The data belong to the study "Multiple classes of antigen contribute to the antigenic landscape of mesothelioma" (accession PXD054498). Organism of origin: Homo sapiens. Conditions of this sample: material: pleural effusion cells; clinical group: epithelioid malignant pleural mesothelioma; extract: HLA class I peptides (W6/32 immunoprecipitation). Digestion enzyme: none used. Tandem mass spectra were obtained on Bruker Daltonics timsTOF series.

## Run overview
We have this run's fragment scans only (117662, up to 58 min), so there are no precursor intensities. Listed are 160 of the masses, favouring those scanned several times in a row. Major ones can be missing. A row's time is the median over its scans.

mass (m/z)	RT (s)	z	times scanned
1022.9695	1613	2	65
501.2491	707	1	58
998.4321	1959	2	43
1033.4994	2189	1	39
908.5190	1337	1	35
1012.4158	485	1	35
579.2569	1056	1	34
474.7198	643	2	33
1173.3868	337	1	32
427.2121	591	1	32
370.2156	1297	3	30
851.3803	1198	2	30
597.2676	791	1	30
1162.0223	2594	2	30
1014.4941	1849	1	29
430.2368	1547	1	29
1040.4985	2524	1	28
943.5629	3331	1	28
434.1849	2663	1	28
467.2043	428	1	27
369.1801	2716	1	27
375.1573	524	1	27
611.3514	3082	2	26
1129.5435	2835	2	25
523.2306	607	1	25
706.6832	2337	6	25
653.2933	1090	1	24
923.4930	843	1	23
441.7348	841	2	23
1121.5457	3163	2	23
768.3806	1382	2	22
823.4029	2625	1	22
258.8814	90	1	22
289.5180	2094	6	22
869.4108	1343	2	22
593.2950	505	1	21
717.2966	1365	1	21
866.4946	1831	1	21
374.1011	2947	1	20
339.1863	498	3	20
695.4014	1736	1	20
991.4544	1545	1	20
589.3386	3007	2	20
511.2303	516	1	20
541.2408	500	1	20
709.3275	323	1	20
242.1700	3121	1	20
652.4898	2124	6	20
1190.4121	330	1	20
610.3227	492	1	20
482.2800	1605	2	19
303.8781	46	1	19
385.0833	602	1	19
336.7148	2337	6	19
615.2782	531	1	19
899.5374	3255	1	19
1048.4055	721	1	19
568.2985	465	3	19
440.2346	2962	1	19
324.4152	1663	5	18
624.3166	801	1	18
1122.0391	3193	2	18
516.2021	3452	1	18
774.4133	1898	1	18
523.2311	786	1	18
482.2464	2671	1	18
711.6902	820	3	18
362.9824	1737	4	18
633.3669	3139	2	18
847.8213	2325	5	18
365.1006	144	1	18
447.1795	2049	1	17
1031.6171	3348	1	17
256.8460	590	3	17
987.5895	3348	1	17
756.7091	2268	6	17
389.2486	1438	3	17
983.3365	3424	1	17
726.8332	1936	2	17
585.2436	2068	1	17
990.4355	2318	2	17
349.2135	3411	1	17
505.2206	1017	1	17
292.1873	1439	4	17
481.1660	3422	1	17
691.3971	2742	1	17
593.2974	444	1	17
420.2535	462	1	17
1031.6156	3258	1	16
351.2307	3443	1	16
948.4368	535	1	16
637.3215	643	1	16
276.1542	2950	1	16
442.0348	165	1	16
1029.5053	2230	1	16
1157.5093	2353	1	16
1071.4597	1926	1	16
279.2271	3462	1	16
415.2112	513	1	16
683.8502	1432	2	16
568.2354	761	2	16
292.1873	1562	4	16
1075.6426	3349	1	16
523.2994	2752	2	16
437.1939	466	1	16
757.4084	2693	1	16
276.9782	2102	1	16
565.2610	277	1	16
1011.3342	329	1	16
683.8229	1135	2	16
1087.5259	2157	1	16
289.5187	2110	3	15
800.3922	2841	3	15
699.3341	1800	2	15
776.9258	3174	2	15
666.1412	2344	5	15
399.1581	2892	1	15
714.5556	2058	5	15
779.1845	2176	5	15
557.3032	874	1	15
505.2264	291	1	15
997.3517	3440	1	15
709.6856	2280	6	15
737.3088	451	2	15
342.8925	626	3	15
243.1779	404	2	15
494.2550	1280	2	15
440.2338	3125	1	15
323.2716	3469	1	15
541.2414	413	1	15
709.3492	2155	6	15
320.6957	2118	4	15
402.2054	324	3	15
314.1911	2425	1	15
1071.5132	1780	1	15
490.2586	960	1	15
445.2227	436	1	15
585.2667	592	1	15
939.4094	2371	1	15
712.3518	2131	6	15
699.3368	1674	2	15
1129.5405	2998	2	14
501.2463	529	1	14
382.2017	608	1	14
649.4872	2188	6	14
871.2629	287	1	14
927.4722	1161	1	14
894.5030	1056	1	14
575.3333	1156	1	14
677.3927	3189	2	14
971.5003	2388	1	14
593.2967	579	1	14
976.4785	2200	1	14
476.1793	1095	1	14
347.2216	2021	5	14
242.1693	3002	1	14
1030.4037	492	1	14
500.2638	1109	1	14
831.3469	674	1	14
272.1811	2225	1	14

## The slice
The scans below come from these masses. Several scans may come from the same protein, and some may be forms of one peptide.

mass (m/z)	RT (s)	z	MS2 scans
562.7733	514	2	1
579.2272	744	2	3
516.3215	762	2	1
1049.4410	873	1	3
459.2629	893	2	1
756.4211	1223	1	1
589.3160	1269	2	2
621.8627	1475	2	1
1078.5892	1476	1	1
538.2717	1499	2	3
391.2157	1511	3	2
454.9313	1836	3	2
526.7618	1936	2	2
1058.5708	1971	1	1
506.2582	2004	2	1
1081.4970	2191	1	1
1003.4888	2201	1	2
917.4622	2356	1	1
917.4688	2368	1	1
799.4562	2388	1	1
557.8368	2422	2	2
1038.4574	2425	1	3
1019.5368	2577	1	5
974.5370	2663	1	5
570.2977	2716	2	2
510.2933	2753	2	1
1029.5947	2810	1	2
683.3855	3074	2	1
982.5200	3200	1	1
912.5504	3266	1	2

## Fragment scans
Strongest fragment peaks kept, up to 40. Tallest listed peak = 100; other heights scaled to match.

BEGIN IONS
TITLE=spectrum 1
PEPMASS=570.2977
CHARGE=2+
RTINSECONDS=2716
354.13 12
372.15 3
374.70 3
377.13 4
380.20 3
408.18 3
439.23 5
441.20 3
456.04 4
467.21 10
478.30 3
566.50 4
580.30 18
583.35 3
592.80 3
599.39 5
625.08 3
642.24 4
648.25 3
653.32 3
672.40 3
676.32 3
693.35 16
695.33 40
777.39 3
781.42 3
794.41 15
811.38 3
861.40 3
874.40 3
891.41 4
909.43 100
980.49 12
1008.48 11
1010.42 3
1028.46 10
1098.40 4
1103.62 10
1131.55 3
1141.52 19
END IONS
Candidate: SEHLLDVDVL
Certainty: 0.99
Alternatives: none close
Identified fragments:
354.13,b3
439.23,a4
467.21,b4
580.30,b5
695.33,b6
794.41,b7
891.41,b8-H2O
909.43,b8
980.49,a9
1008.48,b9

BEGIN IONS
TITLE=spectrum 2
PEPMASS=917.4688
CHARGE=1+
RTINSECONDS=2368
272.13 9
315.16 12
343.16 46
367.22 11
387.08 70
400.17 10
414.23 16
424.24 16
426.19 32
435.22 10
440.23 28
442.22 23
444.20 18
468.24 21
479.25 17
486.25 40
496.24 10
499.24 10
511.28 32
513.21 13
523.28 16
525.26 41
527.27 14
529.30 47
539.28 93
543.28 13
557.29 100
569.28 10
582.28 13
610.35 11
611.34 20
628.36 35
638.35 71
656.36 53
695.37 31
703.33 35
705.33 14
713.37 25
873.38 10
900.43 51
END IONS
Candidate: TIVGDAVGW
Certainty: 0.99
Alternatives: none close
Identified fragments:
343.16,internal VGDA
468.24,b5-H2O
486.25,b5
529.30,a6
539.28,b6-H2O
557.29,b6
628.36,a7
638.35,b7-H2O
656.36,b7
695.37,b8-H2O
703.33,y7
713.37,b8
900.43,p-NH3

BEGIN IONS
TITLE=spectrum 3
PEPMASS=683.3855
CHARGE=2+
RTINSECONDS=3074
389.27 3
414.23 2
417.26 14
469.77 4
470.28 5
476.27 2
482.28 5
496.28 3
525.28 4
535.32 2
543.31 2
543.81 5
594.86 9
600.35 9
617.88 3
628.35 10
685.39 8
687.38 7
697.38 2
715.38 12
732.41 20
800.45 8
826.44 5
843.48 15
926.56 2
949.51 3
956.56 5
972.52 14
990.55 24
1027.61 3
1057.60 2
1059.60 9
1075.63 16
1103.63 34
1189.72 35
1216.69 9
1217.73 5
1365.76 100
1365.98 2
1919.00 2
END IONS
Candidate: RLFPNSKFLLM
Certainty: 0.99
Alternatives: none close
Identified fragments:
389.27,a3
417.26,b3
543.31,b9-H2O^2
543.81,b9-NH3^2
600.35,b10-NH3^2
628.35,b5
687.38,a6
697.38,b6-H2O
715.38,b6
826.44,b7-NH3
843.48,b7
949.51,y8
972.52,b8-H2O
990.55,b8
1075.63,a9
1103.63,b9
1216.69,b10
1365.76,p

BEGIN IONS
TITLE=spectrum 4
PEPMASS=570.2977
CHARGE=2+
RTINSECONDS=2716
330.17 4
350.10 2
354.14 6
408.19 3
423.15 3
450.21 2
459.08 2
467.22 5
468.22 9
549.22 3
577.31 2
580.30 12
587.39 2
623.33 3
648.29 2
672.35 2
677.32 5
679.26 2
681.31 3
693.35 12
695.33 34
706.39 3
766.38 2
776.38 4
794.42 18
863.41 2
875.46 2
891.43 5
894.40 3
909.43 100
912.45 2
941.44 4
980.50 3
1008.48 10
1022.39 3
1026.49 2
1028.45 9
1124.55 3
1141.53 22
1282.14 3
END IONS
Same precursor as scan 1 and at about the same time. Shared peaks include that scan's b3, b4, b5, b6, b7, b8 and b9.
Candidate: SEHLLDVDVL
Certainty: 0.99
Alternatives: none close
Identified fragments:
354.14,b3
467.22,b4
580.30,b5
677.32,b6-H2O
695.33,b6
776.38,b7-H2O
794.42,b7
891.43,b8-H2O
909.43,b8
980.50,a9
1008.48,b9

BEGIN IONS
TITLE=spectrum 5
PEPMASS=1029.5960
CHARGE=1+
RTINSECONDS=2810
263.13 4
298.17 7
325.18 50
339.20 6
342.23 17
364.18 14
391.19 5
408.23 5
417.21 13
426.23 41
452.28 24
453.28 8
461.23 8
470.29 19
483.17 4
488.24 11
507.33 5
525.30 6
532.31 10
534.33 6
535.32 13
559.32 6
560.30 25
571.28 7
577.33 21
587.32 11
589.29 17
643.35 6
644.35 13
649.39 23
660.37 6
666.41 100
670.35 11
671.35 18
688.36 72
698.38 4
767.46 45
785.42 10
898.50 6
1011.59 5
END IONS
Candidate: YVTPVQPLL
Certainty: 0.99
Alternatives: none close
Identified fragments:
263.13,b2
298.17,internal VTP
325.18,internal PVQ
339.20,internal QPL
342.23,y3
364.18,b3
426.23,internal TPVQ
452.28,y4-H2O
453.28,y4-NH3
461.23,b4
470.29,y4
532.31,a5
535.32,internal PVQPL
560.30,b5
649.39,y6-NH3
660.37,a6
666.41,y6
670.35,b6-H2O
671.35,b6-NH3
688.36,b6
767.46,y7
785.42,b7
898.50,b8
1011.59,p-H2O

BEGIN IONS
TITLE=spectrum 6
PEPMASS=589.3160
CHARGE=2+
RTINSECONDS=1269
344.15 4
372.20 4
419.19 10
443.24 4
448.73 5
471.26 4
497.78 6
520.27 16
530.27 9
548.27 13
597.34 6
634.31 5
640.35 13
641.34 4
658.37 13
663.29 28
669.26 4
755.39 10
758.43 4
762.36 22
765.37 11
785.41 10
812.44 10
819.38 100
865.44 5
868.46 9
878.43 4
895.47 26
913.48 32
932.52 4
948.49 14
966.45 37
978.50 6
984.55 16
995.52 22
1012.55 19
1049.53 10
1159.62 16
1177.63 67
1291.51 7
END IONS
Candidate: KTWKNPGTVF
Certainty: 0.99
Alternatives: none close
Identified fragments:
448.73,b8-NH3^2
497.78,b9-H2O^2
520.27,y5
530.27,internal TWKN
634.31,y6
640.35,b5-H2O
641.34,b5-NH3
658.37,b5
812.44,b7
895.47,b8-H2O
913.48,b8
948.49,y8
984.55,a9
995.52,b9-NH3
1012.55,b9
1049.53,y9
1177.63,p

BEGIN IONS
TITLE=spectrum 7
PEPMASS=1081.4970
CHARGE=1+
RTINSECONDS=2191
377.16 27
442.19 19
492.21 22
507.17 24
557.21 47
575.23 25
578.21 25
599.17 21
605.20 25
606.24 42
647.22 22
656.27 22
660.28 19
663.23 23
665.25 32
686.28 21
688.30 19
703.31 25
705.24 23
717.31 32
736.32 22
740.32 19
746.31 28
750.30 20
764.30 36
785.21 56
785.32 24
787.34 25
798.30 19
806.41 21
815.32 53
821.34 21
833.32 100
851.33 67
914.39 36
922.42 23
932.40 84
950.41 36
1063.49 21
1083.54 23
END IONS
Candidate: FEVDDGTSVL
Certainty: 0.90
Alternatives: none close
Identified fragments:
606.24,b5
688.30,y7-H2O
736.32,a7
746.31,b7-H2O
764.30,b7
833.32,b8-H2O
851.33,b8
922.42,a9
932.40,b9-H2O
950.41,b9
1063.49,p-H2O

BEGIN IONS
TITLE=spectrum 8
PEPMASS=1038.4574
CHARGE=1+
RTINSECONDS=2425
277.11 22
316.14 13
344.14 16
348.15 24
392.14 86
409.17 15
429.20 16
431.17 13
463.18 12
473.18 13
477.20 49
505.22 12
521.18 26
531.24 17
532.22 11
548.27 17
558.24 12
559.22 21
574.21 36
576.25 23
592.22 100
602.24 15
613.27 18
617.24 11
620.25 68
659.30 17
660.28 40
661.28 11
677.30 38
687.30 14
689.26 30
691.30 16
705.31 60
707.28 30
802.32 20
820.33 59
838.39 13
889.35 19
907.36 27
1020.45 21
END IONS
Candidate: AEFEDLDSL
Certainty: 0.99
Alternatives: none close
Identified fragments:
277.11,internal EF
344.14,internal DLD
348.15,b3
392.14,internal FED
431.17,internal DLDS
473.18,internal EDLD
477.20,b4
505.22,internal FEDL
521.18,internal EFED
574.21,b5-H2O
592.22,b5
677.30,a6
687.30,b6-H2O
691.30,y6
705.31,b6
802.32,b7-H2O
820.33,b7
838.39,y7
889.35,b8-H2O
907.36,b8
1020.45,p-H2O

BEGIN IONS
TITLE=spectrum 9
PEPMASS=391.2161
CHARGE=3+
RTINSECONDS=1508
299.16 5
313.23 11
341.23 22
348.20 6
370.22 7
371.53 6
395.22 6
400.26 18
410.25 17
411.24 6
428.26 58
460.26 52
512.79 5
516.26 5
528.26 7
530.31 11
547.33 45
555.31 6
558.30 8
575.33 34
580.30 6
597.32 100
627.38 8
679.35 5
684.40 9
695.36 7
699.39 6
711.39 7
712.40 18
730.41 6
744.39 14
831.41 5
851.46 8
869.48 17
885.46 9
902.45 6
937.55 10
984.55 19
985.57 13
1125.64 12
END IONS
Candidate: RLASFHRVW
Certainty: 0.99
Alternatives: none close
Identified fragments:
299.16,y4^2
313.23,a3
341.23,b3
400.26,a4
410.25,b4-H2O
411.24,b4-H2O isotope
428.26,b4
460.26,y3
528.26,internal SFHR
547.33,a5
558.30,b5-NH3
575.33,b5
580.30,y4-NH3
597.32,y4
695.36,b6-NH3
744.39,y5
831.41,y6
851.46,b7-NH3
902.45,y7

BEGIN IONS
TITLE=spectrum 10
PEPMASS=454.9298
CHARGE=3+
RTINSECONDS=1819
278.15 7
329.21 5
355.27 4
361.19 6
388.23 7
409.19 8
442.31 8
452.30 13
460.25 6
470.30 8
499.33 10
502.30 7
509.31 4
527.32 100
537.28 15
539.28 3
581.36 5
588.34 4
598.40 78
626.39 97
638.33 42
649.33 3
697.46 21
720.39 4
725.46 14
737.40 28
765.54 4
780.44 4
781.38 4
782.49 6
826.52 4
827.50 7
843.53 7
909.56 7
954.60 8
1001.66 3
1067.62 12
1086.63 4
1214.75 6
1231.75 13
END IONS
Candidate: RILSGVVTKMKM
Certainty: 0.99
Alternatives: none close
Identified fragments:
278.15,y2
329.21,internal VTK
361.19,internal TKM
388.23,internal KMK
409.19,y3
442.31,a4
452.30,b4-H2O
460.25,internal VTKM
470.30,b4
499.33,a5
509.31,b5-H2O
527.32,b5
537.28,y4
598.40,a6
626.39,b6
638.33,y5
697.46,a7
725.46,b7
737.40,y6
954.60,b9
1067.62,b10-H2O

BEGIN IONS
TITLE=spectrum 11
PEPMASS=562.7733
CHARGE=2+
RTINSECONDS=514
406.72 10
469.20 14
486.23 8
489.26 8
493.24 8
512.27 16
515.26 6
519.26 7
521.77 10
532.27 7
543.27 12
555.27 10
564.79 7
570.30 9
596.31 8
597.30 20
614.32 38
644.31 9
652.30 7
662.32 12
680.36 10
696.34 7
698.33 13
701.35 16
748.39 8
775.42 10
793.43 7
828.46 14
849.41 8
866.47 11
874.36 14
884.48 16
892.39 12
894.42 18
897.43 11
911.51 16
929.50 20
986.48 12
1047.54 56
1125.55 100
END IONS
Candidate: no confident match

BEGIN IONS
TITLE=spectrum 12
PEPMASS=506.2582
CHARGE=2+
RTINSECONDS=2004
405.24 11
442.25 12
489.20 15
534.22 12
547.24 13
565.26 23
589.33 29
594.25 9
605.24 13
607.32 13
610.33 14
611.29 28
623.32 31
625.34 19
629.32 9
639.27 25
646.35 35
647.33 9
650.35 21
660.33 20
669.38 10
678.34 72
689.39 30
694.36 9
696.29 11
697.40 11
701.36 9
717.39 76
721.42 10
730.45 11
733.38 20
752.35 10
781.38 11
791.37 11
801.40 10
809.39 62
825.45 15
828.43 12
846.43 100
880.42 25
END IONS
Candidate: GESKYLMAL
Certainty: 0.95
Alternatives: none close
Identified fragments:
547.24,b5-H2O
565.26,b5
610.33,y5
650.35,a6
660.33,b6-H2O
678.34,b6
781.38,a7
791.37,b7-H2O
809.39,b7
825.45,y7
880.42,b8

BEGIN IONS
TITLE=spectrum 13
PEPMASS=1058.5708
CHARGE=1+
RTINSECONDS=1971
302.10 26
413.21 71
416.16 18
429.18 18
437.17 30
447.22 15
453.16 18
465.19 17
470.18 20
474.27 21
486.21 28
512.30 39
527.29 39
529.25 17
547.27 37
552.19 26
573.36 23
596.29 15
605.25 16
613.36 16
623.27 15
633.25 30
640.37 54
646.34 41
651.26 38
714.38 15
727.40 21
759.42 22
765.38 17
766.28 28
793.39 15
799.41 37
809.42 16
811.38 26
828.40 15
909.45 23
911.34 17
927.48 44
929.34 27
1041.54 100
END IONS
Candidate: AEVLVTGEQL
Certainty: 0.99
Alternatives: none close
Identified fragments:
512.30,b5
529.25,y5-H2O
547.27,y5
613.36,b6
646.34,y6
759.42,y7
799.41,b8
909.45,b9-H2O
927.48,b9
1041.54,p-NH3

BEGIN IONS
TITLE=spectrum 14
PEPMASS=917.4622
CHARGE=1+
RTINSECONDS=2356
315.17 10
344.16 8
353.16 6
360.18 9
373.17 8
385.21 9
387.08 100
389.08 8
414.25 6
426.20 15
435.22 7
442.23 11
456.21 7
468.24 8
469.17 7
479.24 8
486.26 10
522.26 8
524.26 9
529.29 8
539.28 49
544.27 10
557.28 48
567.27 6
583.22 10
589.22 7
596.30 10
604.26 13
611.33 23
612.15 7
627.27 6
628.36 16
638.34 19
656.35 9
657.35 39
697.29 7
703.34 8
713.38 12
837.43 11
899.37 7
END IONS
The same precursor as scan 2 and at about the same time. Shared peaks include that scan's b5, b6, b7, b8 and y7.
Candidate: TIVGDAVGW
Certainty: 0.99
Alternatives: none close
Identified fragments:
385.21,internal IVGD
468.24,b5-H2O
486.26,b5
529.29,a6
539.28,b6-H2O
557.28,b6
604.26,y6
628.36,a7
638.34,b7-H2O
656.35,b7
703.34,y7
713.38,b8

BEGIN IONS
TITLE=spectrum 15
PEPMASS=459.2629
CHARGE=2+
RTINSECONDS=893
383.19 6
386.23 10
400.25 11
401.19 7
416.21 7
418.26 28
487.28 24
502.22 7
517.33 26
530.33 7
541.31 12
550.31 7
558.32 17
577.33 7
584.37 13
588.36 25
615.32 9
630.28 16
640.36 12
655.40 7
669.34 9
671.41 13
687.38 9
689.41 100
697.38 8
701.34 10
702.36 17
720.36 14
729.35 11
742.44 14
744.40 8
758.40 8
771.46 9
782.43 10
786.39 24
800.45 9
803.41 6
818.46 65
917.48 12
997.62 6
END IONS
Candidate: VETAVKSAL
Certainty: 0.99
Alternatives: none close
Identified fragments:
383.19,b4-H2O
386.23,internal AVKS
400.25,y4-H2O
401.19,b4
418.26,y4
517.33,y5
588.36,y6
671.41,y7-H2O
689.41,y7
697.38,b7-H2O
800.45,y8-H2O
818.46,y8

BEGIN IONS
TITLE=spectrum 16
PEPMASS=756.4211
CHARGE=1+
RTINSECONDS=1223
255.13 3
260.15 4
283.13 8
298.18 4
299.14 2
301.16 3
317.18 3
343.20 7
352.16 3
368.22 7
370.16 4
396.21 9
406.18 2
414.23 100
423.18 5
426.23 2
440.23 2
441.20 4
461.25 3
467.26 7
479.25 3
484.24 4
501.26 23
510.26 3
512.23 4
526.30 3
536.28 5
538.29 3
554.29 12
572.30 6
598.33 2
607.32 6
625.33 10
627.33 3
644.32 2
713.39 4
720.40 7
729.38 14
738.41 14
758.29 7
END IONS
Candidate: LAASPGGAL
Certainty: 0.98
Alternatives: none close
Identified fragments:
260.15,y3
283.13,internal PGGA
317.18,y4
343.20,b4
414.23,y5
479.25,b6-H2O
501.26,y6
526.30,a7
536.28,b7-H2O
554.29,b7
572.30,y7
607.32,b8-H2O
625.33,b8
738.41,p-H2O

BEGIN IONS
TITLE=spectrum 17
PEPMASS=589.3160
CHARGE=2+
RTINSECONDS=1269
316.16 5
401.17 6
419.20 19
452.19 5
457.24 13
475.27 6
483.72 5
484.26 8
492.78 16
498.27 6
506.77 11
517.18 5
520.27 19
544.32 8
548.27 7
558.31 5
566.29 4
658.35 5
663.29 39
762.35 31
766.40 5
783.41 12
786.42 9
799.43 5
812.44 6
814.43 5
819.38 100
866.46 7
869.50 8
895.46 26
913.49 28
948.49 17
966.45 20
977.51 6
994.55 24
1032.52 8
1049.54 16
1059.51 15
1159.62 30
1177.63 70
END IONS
Same precursor as scan 6 and at about the same time. The peaks in common include that scan's b5, b7, b8, y5, y8 and y9.
Candidate: KTWKNPGTVF
Certainty: 0.99
Alternatives: none close
Identified fragments:
457.24,b8^2
498.27,b9-NH3^2
506.77,b9^2
520.27,y5
544.32,b4
658.35,b5
812.44,b7
895.46,b8-H2O
913.49,b8
948.49,y8
994.55,b9-H2O
1032.52,y9-NH3
1049.54,y9
1177.63,p

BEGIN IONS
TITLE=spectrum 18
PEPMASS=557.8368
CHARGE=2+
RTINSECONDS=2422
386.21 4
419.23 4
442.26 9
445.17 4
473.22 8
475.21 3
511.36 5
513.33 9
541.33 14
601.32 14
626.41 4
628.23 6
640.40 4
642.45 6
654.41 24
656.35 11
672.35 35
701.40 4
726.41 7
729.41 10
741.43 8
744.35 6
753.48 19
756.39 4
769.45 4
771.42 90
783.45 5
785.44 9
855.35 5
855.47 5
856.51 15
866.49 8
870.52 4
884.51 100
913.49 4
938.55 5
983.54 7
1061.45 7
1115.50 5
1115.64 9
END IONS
Candidate: TELEKAVIVL
Certainty: 0.99
Alternatives: none close
Identified fragments:
386.21,b7^2
442.26,internal LEKA
473.22,b4
601.32,b5
642.45,y6
672.35,b6
753.48,y7-H2O
771.42,b7
856.51,a8
866.49,b8-H2O
884.51,b8

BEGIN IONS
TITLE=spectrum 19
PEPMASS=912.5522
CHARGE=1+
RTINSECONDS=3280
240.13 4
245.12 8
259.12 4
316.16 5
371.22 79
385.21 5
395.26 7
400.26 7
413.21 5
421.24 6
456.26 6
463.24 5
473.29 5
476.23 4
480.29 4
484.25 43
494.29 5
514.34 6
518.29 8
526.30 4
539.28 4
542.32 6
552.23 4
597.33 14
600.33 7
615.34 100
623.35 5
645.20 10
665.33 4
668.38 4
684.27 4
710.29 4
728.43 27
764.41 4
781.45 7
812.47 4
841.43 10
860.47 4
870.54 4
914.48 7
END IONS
Candidate: ALLPCVLAL
Certainty: 0.99
Alternatives: none close
Identified fragments:
316.16,internal CVL
395.26,b4
484.25,internal PCVLA
518.29,y5
597.33,b6
615.34,y6
728.43,y7
781.45,b8

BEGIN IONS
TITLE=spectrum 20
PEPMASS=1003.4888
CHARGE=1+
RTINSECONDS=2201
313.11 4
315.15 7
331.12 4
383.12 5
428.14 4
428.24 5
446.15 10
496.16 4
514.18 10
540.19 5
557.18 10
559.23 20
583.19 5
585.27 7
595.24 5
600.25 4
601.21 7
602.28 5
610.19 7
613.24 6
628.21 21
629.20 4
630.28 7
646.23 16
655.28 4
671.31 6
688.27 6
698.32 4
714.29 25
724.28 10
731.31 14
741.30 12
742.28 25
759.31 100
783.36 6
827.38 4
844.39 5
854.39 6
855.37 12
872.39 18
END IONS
Candidate: AEDESNLLL
Certainty: 0.90
Alternatives: none close
Identified fragments:
446.15,internal DESN
514.18,b5-H2O
628.21,b6-H2O
629.20,b6-NH3
646.23,b6
731.31,a7
741.30,b7-H2O
742.28,b7-NH3
759.31,b7
854.39,b8-H2O
855.37,b8-NH3
872.39,b8

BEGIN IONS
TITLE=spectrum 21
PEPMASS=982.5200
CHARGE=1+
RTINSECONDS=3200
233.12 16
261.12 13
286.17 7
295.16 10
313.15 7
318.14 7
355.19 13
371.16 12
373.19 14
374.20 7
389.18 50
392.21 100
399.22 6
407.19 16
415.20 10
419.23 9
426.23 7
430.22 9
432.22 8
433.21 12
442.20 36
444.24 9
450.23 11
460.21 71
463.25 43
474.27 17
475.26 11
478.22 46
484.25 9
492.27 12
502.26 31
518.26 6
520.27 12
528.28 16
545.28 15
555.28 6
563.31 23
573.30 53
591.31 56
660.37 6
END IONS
Candidate: TAISFAPYL
Certainty: 0.95
Alternatives: none close
Identified fragments:
233.12,internal PY-CO
261.12,internal PY
286.17,b3
295.16,y2
355.19,b4-H2O
373.19,b4
374.20,y3-H2O
392.21,y3
419.23,internal AISF
463.25,y4
492.27,a5
502.26,b5-H2O
520.27,b5
563.31,a6
573.30,b6-H2O
591.31,b6

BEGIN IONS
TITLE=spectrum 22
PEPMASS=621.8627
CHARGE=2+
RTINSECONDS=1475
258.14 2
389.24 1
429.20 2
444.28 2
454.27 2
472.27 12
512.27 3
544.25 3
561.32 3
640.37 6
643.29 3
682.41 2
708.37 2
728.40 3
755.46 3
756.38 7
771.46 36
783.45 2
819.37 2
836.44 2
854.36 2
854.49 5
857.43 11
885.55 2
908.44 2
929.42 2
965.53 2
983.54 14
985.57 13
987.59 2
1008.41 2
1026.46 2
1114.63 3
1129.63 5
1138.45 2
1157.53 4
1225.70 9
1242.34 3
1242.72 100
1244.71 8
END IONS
Candidate: KETIPLTAEKL
Certainty: 0.99
Alternatives: none close
Identified fragments:
258.14,b2
389.24,y3
444.28,a4
454.27,b4-H2O
472.27,b4
512.27,internal PLTAE
561.32,y5
640.37,internal PLTAEK
682.41,b6
755.46,a7
771.46,y7
783.45,b7
854.49,b8
965.53,b9-H2O
983.54,b9
985.57,y9
1114.63,y10
1242.72,p

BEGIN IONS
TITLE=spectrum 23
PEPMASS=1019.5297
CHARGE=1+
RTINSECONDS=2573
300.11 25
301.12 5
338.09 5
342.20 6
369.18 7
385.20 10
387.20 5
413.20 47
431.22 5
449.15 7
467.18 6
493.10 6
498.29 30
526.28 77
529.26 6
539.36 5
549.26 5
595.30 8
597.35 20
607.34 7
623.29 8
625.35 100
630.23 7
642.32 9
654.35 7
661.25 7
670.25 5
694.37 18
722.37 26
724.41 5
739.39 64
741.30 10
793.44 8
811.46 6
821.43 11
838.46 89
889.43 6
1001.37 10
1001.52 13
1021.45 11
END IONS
Candidate: PSDLLVNVY
Certainty: 0.99
Alternatives: none close
Identified fragments:
300.11,b3
342.20,internal DLL
385.20,a4
413.20,b4
498.29,a5
526.28,b5
597.35,a6
607.34,y5
625.35,b6
722.37,b7-NH3
739.39,b7
821.43,b8-NH3
838.46,b8
1001.52,p-H2O

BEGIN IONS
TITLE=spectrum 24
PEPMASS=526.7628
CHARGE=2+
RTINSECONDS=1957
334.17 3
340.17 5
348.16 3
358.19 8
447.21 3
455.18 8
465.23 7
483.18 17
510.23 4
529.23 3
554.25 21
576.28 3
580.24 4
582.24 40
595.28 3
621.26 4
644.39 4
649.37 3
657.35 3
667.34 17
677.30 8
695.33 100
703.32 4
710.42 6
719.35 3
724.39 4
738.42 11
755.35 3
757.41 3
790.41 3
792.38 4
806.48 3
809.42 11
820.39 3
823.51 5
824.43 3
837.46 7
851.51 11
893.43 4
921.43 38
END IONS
Candidate: TEDHVLPEL
Certainty: 0.99
Alternatives: none close
Identified fragments:
358.19,y3
455.18,a4
483.18,b4
554.25,a5
582.24,b5
695.33,b6
792.38,b7
893.43,a8
921.43,b8

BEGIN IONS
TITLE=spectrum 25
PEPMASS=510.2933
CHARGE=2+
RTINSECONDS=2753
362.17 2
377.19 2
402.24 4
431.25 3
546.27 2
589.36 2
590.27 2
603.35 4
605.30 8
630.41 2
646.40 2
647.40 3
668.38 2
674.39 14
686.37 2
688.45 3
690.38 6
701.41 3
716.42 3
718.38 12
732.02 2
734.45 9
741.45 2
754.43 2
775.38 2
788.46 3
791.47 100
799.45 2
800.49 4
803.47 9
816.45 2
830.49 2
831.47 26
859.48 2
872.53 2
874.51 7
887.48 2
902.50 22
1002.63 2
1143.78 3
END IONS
Candidate: DLGYRLLAV
Certainty: 0.99
Alternatives: none close
Identified fragments:
377.19,internal GYR
605.30,b5
690.38,a6
718.38,b6
734.45,y6
791.47,y7
803.47,a7
831.47,b7
874.51,a8
902.50,b8

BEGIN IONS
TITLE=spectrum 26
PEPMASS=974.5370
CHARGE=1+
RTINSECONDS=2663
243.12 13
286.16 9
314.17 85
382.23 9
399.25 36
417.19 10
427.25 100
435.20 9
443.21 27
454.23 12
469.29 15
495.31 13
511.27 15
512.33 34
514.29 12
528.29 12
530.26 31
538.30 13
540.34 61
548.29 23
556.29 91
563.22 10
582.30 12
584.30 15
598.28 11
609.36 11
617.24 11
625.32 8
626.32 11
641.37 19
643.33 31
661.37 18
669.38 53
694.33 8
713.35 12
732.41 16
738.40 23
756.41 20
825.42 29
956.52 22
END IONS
Candidate: IEALLESSL
Certainty: 0.99
Alternatives: none close
Identified fragments:
314.17,b3
399.25,a4
417.19,y4-H2O
427.25,b4
435.20,y4
540.34,b5
548.29,y5
641.37,a6
661.37,y6
669.38,b6
732.41,y7
738.40,b7-H2O
756.41,b7
825.42,b8-H2O
956.52,p-H2O

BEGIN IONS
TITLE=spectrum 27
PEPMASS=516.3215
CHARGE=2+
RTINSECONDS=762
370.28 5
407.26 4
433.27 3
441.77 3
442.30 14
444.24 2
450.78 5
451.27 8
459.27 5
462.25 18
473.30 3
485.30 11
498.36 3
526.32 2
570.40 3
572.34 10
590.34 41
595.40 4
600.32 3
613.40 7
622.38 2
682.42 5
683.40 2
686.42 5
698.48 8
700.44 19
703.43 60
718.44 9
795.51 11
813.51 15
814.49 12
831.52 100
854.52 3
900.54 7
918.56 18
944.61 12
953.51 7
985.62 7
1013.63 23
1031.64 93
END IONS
Candidate: SLKLKKDSL
Certainty: 0.99
Alternatives: none close
Identified fragments:
370.28,internal KLK
407.26,b7^2
441.77,b8-H2O^2
442.30,b4
444.24,y4-H2O
450.78,b8^2
462.25,y4
485.30,internal LKKD
570.40,b5
572.34,y5-H2O
590.34,y5
698.48,b6
703.43,y6
795.51,b7-H2O
813.51,b7
814.49,y7-NH3
831.52,y7
900.54,b8
944.61,y8
1031.64,p

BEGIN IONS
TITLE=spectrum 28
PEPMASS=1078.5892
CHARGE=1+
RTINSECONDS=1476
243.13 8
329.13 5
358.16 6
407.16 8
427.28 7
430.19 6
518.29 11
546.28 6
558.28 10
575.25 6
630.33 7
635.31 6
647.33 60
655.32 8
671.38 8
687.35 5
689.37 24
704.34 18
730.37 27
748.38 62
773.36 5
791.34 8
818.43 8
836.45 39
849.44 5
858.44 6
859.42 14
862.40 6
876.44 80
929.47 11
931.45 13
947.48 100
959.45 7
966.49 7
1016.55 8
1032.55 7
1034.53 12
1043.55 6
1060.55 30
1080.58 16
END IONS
Candidate: IEFKETQAL
Certainty: 0.90
Alternatives: none close
Identified fragments:
243.13,b2
430.19,internal ETQA
518.29,b4
647.33,b5
689.37,y6
730.37,b6-H2O
748.38,b6
818.43,y7-H2O
836.45,y7
858.44,b7-H2O
859.42,b7-NH3
876.44,b7
929.47,b8-H2O
947.48,b8
1060.55,p-H2O

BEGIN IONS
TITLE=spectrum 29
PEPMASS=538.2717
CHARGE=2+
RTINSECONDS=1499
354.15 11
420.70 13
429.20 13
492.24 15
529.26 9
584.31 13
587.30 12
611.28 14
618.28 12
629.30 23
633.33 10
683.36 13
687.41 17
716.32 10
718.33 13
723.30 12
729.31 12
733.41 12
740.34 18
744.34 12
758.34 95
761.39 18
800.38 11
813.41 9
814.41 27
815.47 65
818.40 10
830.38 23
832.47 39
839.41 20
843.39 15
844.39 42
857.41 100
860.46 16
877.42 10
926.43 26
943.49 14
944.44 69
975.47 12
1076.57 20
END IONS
Candidate: KEHSFEVSL
Certainty: 0.98
Alternatives: none close
Identified fragments:
420.70,b7-NH3^2
429.20,b7^2
529.26,p-H2O^2
611.28,b5-H2O
629.30,b5
740.34,b6-H2O
758.34,b6
800.38,y7-H2O
818.40,y7
839.41,b7-H2O
857.41,b7
926.43,b8-H2O
944.44,b8

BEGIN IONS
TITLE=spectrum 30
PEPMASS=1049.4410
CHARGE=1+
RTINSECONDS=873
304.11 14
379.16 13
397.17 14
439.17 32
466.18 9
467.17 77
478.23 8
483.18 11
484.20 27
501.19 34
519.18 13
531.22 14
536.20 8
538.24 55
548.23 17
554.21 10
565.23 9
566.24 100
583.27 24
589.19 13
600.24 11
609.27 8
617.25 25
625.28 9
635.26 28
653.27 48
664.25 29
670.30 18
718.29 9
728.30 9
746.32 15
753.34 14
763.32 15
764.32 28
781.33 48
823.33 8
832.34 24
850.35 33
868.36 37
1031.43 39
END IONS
Candidate: TSDYVSQSY
Certainty: 0.99
Alternatives: none close
Identified fragments:
304.11,b3
379.16,y3-H2O
397.17,y3
439.17,a4
466.18,y4-H2O
467.17,b4
478.23,internal YVSQ
484.20,y4
538.24,a5
548.23,b5-H2O
566.24,b5
583.27,y5
625.28,a6
635.26,b6-H2O
653.27,b6
746.32,y6
753.34,a7
763.32,b7-H2O
781.33,b7
850.35,b8-H2O
868.36,b8
1031.43,p-H2O

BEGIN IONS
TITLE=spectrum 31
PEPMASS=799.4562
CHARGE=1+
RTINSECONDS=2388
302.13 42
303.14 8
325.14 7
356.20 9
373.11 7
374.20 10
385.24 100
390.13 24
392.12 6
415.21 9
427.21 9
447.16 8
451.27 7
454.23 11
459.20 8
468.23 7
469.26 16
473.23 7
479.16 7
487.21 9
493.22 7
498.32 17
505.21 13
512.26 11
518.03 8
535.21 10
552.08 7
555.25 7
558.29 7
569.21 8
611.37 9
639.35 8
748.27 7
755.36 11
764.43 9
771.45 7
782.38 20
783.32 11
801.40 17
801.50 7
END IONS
Candidate: TEALPVGL
Certainty: 0.85
Alternatives: none close
Identified fragments:
302.13,b3
303.14,b3 isotope
385.24,y4
415.21,b4
498.32,y5
512.26,b5

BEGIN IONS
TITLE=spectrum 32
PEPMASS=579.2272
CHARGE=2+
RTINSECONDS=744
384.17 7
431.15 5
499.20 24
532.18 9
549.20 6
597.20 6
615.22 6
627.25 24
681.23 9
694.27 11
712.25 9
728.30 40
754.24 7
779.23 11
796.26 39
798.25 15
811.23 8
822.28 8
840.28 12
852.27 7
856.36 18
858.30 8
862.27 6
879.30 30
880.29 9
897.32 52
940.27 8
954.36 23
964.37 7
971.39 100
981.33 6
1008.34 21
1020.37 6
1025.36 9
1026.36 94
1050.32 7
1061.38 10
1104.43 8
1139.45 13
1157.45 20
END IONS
Candidate: unknown

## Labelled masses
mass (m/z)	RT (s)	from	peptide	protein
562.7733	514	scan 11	unknown	-
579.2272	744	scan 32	unknown	-
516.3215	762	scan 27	SLKLKKDSL	FYB1
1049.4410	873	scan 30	TSDYVSQSY	USP47
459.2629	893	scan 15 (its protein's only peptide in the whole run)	VETAVKSAL	IL4I1 (rests on one peptide)
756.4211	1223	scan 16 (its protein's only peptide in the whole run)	LAASPGGAL	IGFBP6 (rests on one peptide)
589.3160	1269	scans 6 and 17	KTWKNPGTVF	USP47
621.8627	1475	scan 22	KETIPLTAEKL	CCND1
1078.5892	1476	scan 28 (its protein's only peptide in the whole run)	IEFKETQAL	EIF4A2 (rests on one peptide)
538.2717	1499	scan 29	KEHSFEVSL	CCAR1
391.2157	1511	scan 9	RLASFHRVW	ANAPC4
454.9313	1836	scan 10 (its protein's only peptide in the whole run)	RILSGVVTKMKM	RPS11 (rests on one peptide)
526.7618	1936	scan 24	TEDHVLPEL	ANAPC4
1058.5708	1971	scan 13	AEVLVTGEQL	DEPTOR
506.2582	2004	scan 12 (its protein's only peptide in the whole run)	GESKYLMAL	METAP2 (rests on one peptide)
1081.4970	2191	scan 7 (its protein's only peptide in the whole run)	FEVDDGTSVL	GINS1 (rests on one peptide)
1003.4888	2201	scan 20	AEDESNLLL	ANAPC4
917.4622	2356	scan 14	TIVGDAVGW	DEPTOR
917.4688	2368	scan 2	TIVGDAVGW	DEPTOR
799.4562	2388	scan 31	TEALPVGL	RRM2B
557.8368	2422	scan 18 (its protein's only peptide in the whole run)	TELEKAVIVL	S100A16 (rests on one peptide)
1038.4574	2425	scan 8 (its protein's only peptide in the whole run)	AEFEDLDSL	EIF4B (rests on one peptide)
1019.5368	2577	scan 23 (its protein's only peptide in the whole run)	PSDLLVNVY	ROGDI (rests on one peptide)
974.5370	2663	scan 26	IEALLESSL	CCND1
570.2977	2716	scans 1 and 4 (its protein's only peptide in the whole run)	SEHLLDVDVL	CEP164 (rests on one peptide)
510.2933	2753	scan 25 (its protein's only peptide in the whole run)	DLGYRLLAV	ZMIZ1 (rests on one peptide)
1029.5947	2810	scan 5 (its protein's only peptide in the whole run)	YVTPVQPLL	TENT5B (rests on one peptide)
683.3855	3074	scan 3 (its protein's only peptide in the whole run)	RLFPNSKFLLM	TPST2 (rests on one peptide)
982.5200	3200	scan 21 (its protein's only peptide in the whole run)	TAISFAPYL	MBNL2 (rests on one peptide)
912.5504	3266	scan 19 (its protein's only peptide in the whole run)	ALLPCVLAL	SLC52A1 (or a close relative) (rests on one peptide)

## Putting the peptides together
- Scans 2, 13 and 14: 2 peptides of DEP domain-containing mTOR-interacting protein (DEPTOR, Q8TB45). These scans cover residues 31-40 and 332-340 of its 409 residues.
- Scans 6, 17 and 30: 2 peptides of Ubiquitin carboxyl-terminal hydrolase 47 (USP47, Q96K76). These scans cover residues 166-174 and 1181-1190 of its 1375 residues.
- Scans 9, 20 and 24: 3 peptides of Anaphase-promoting complex subunit 4 (ANAPC4, Q9UJX5). These scans cover residues 48-56, 131-139 and 429-437 of its 808 residues.
- Scans 22 and 26: 2 peptides of G1/S-specific cyclin-D1 (CCND1, P24385). These scans cover residues 114-124 and 251-259 of its 295 residues.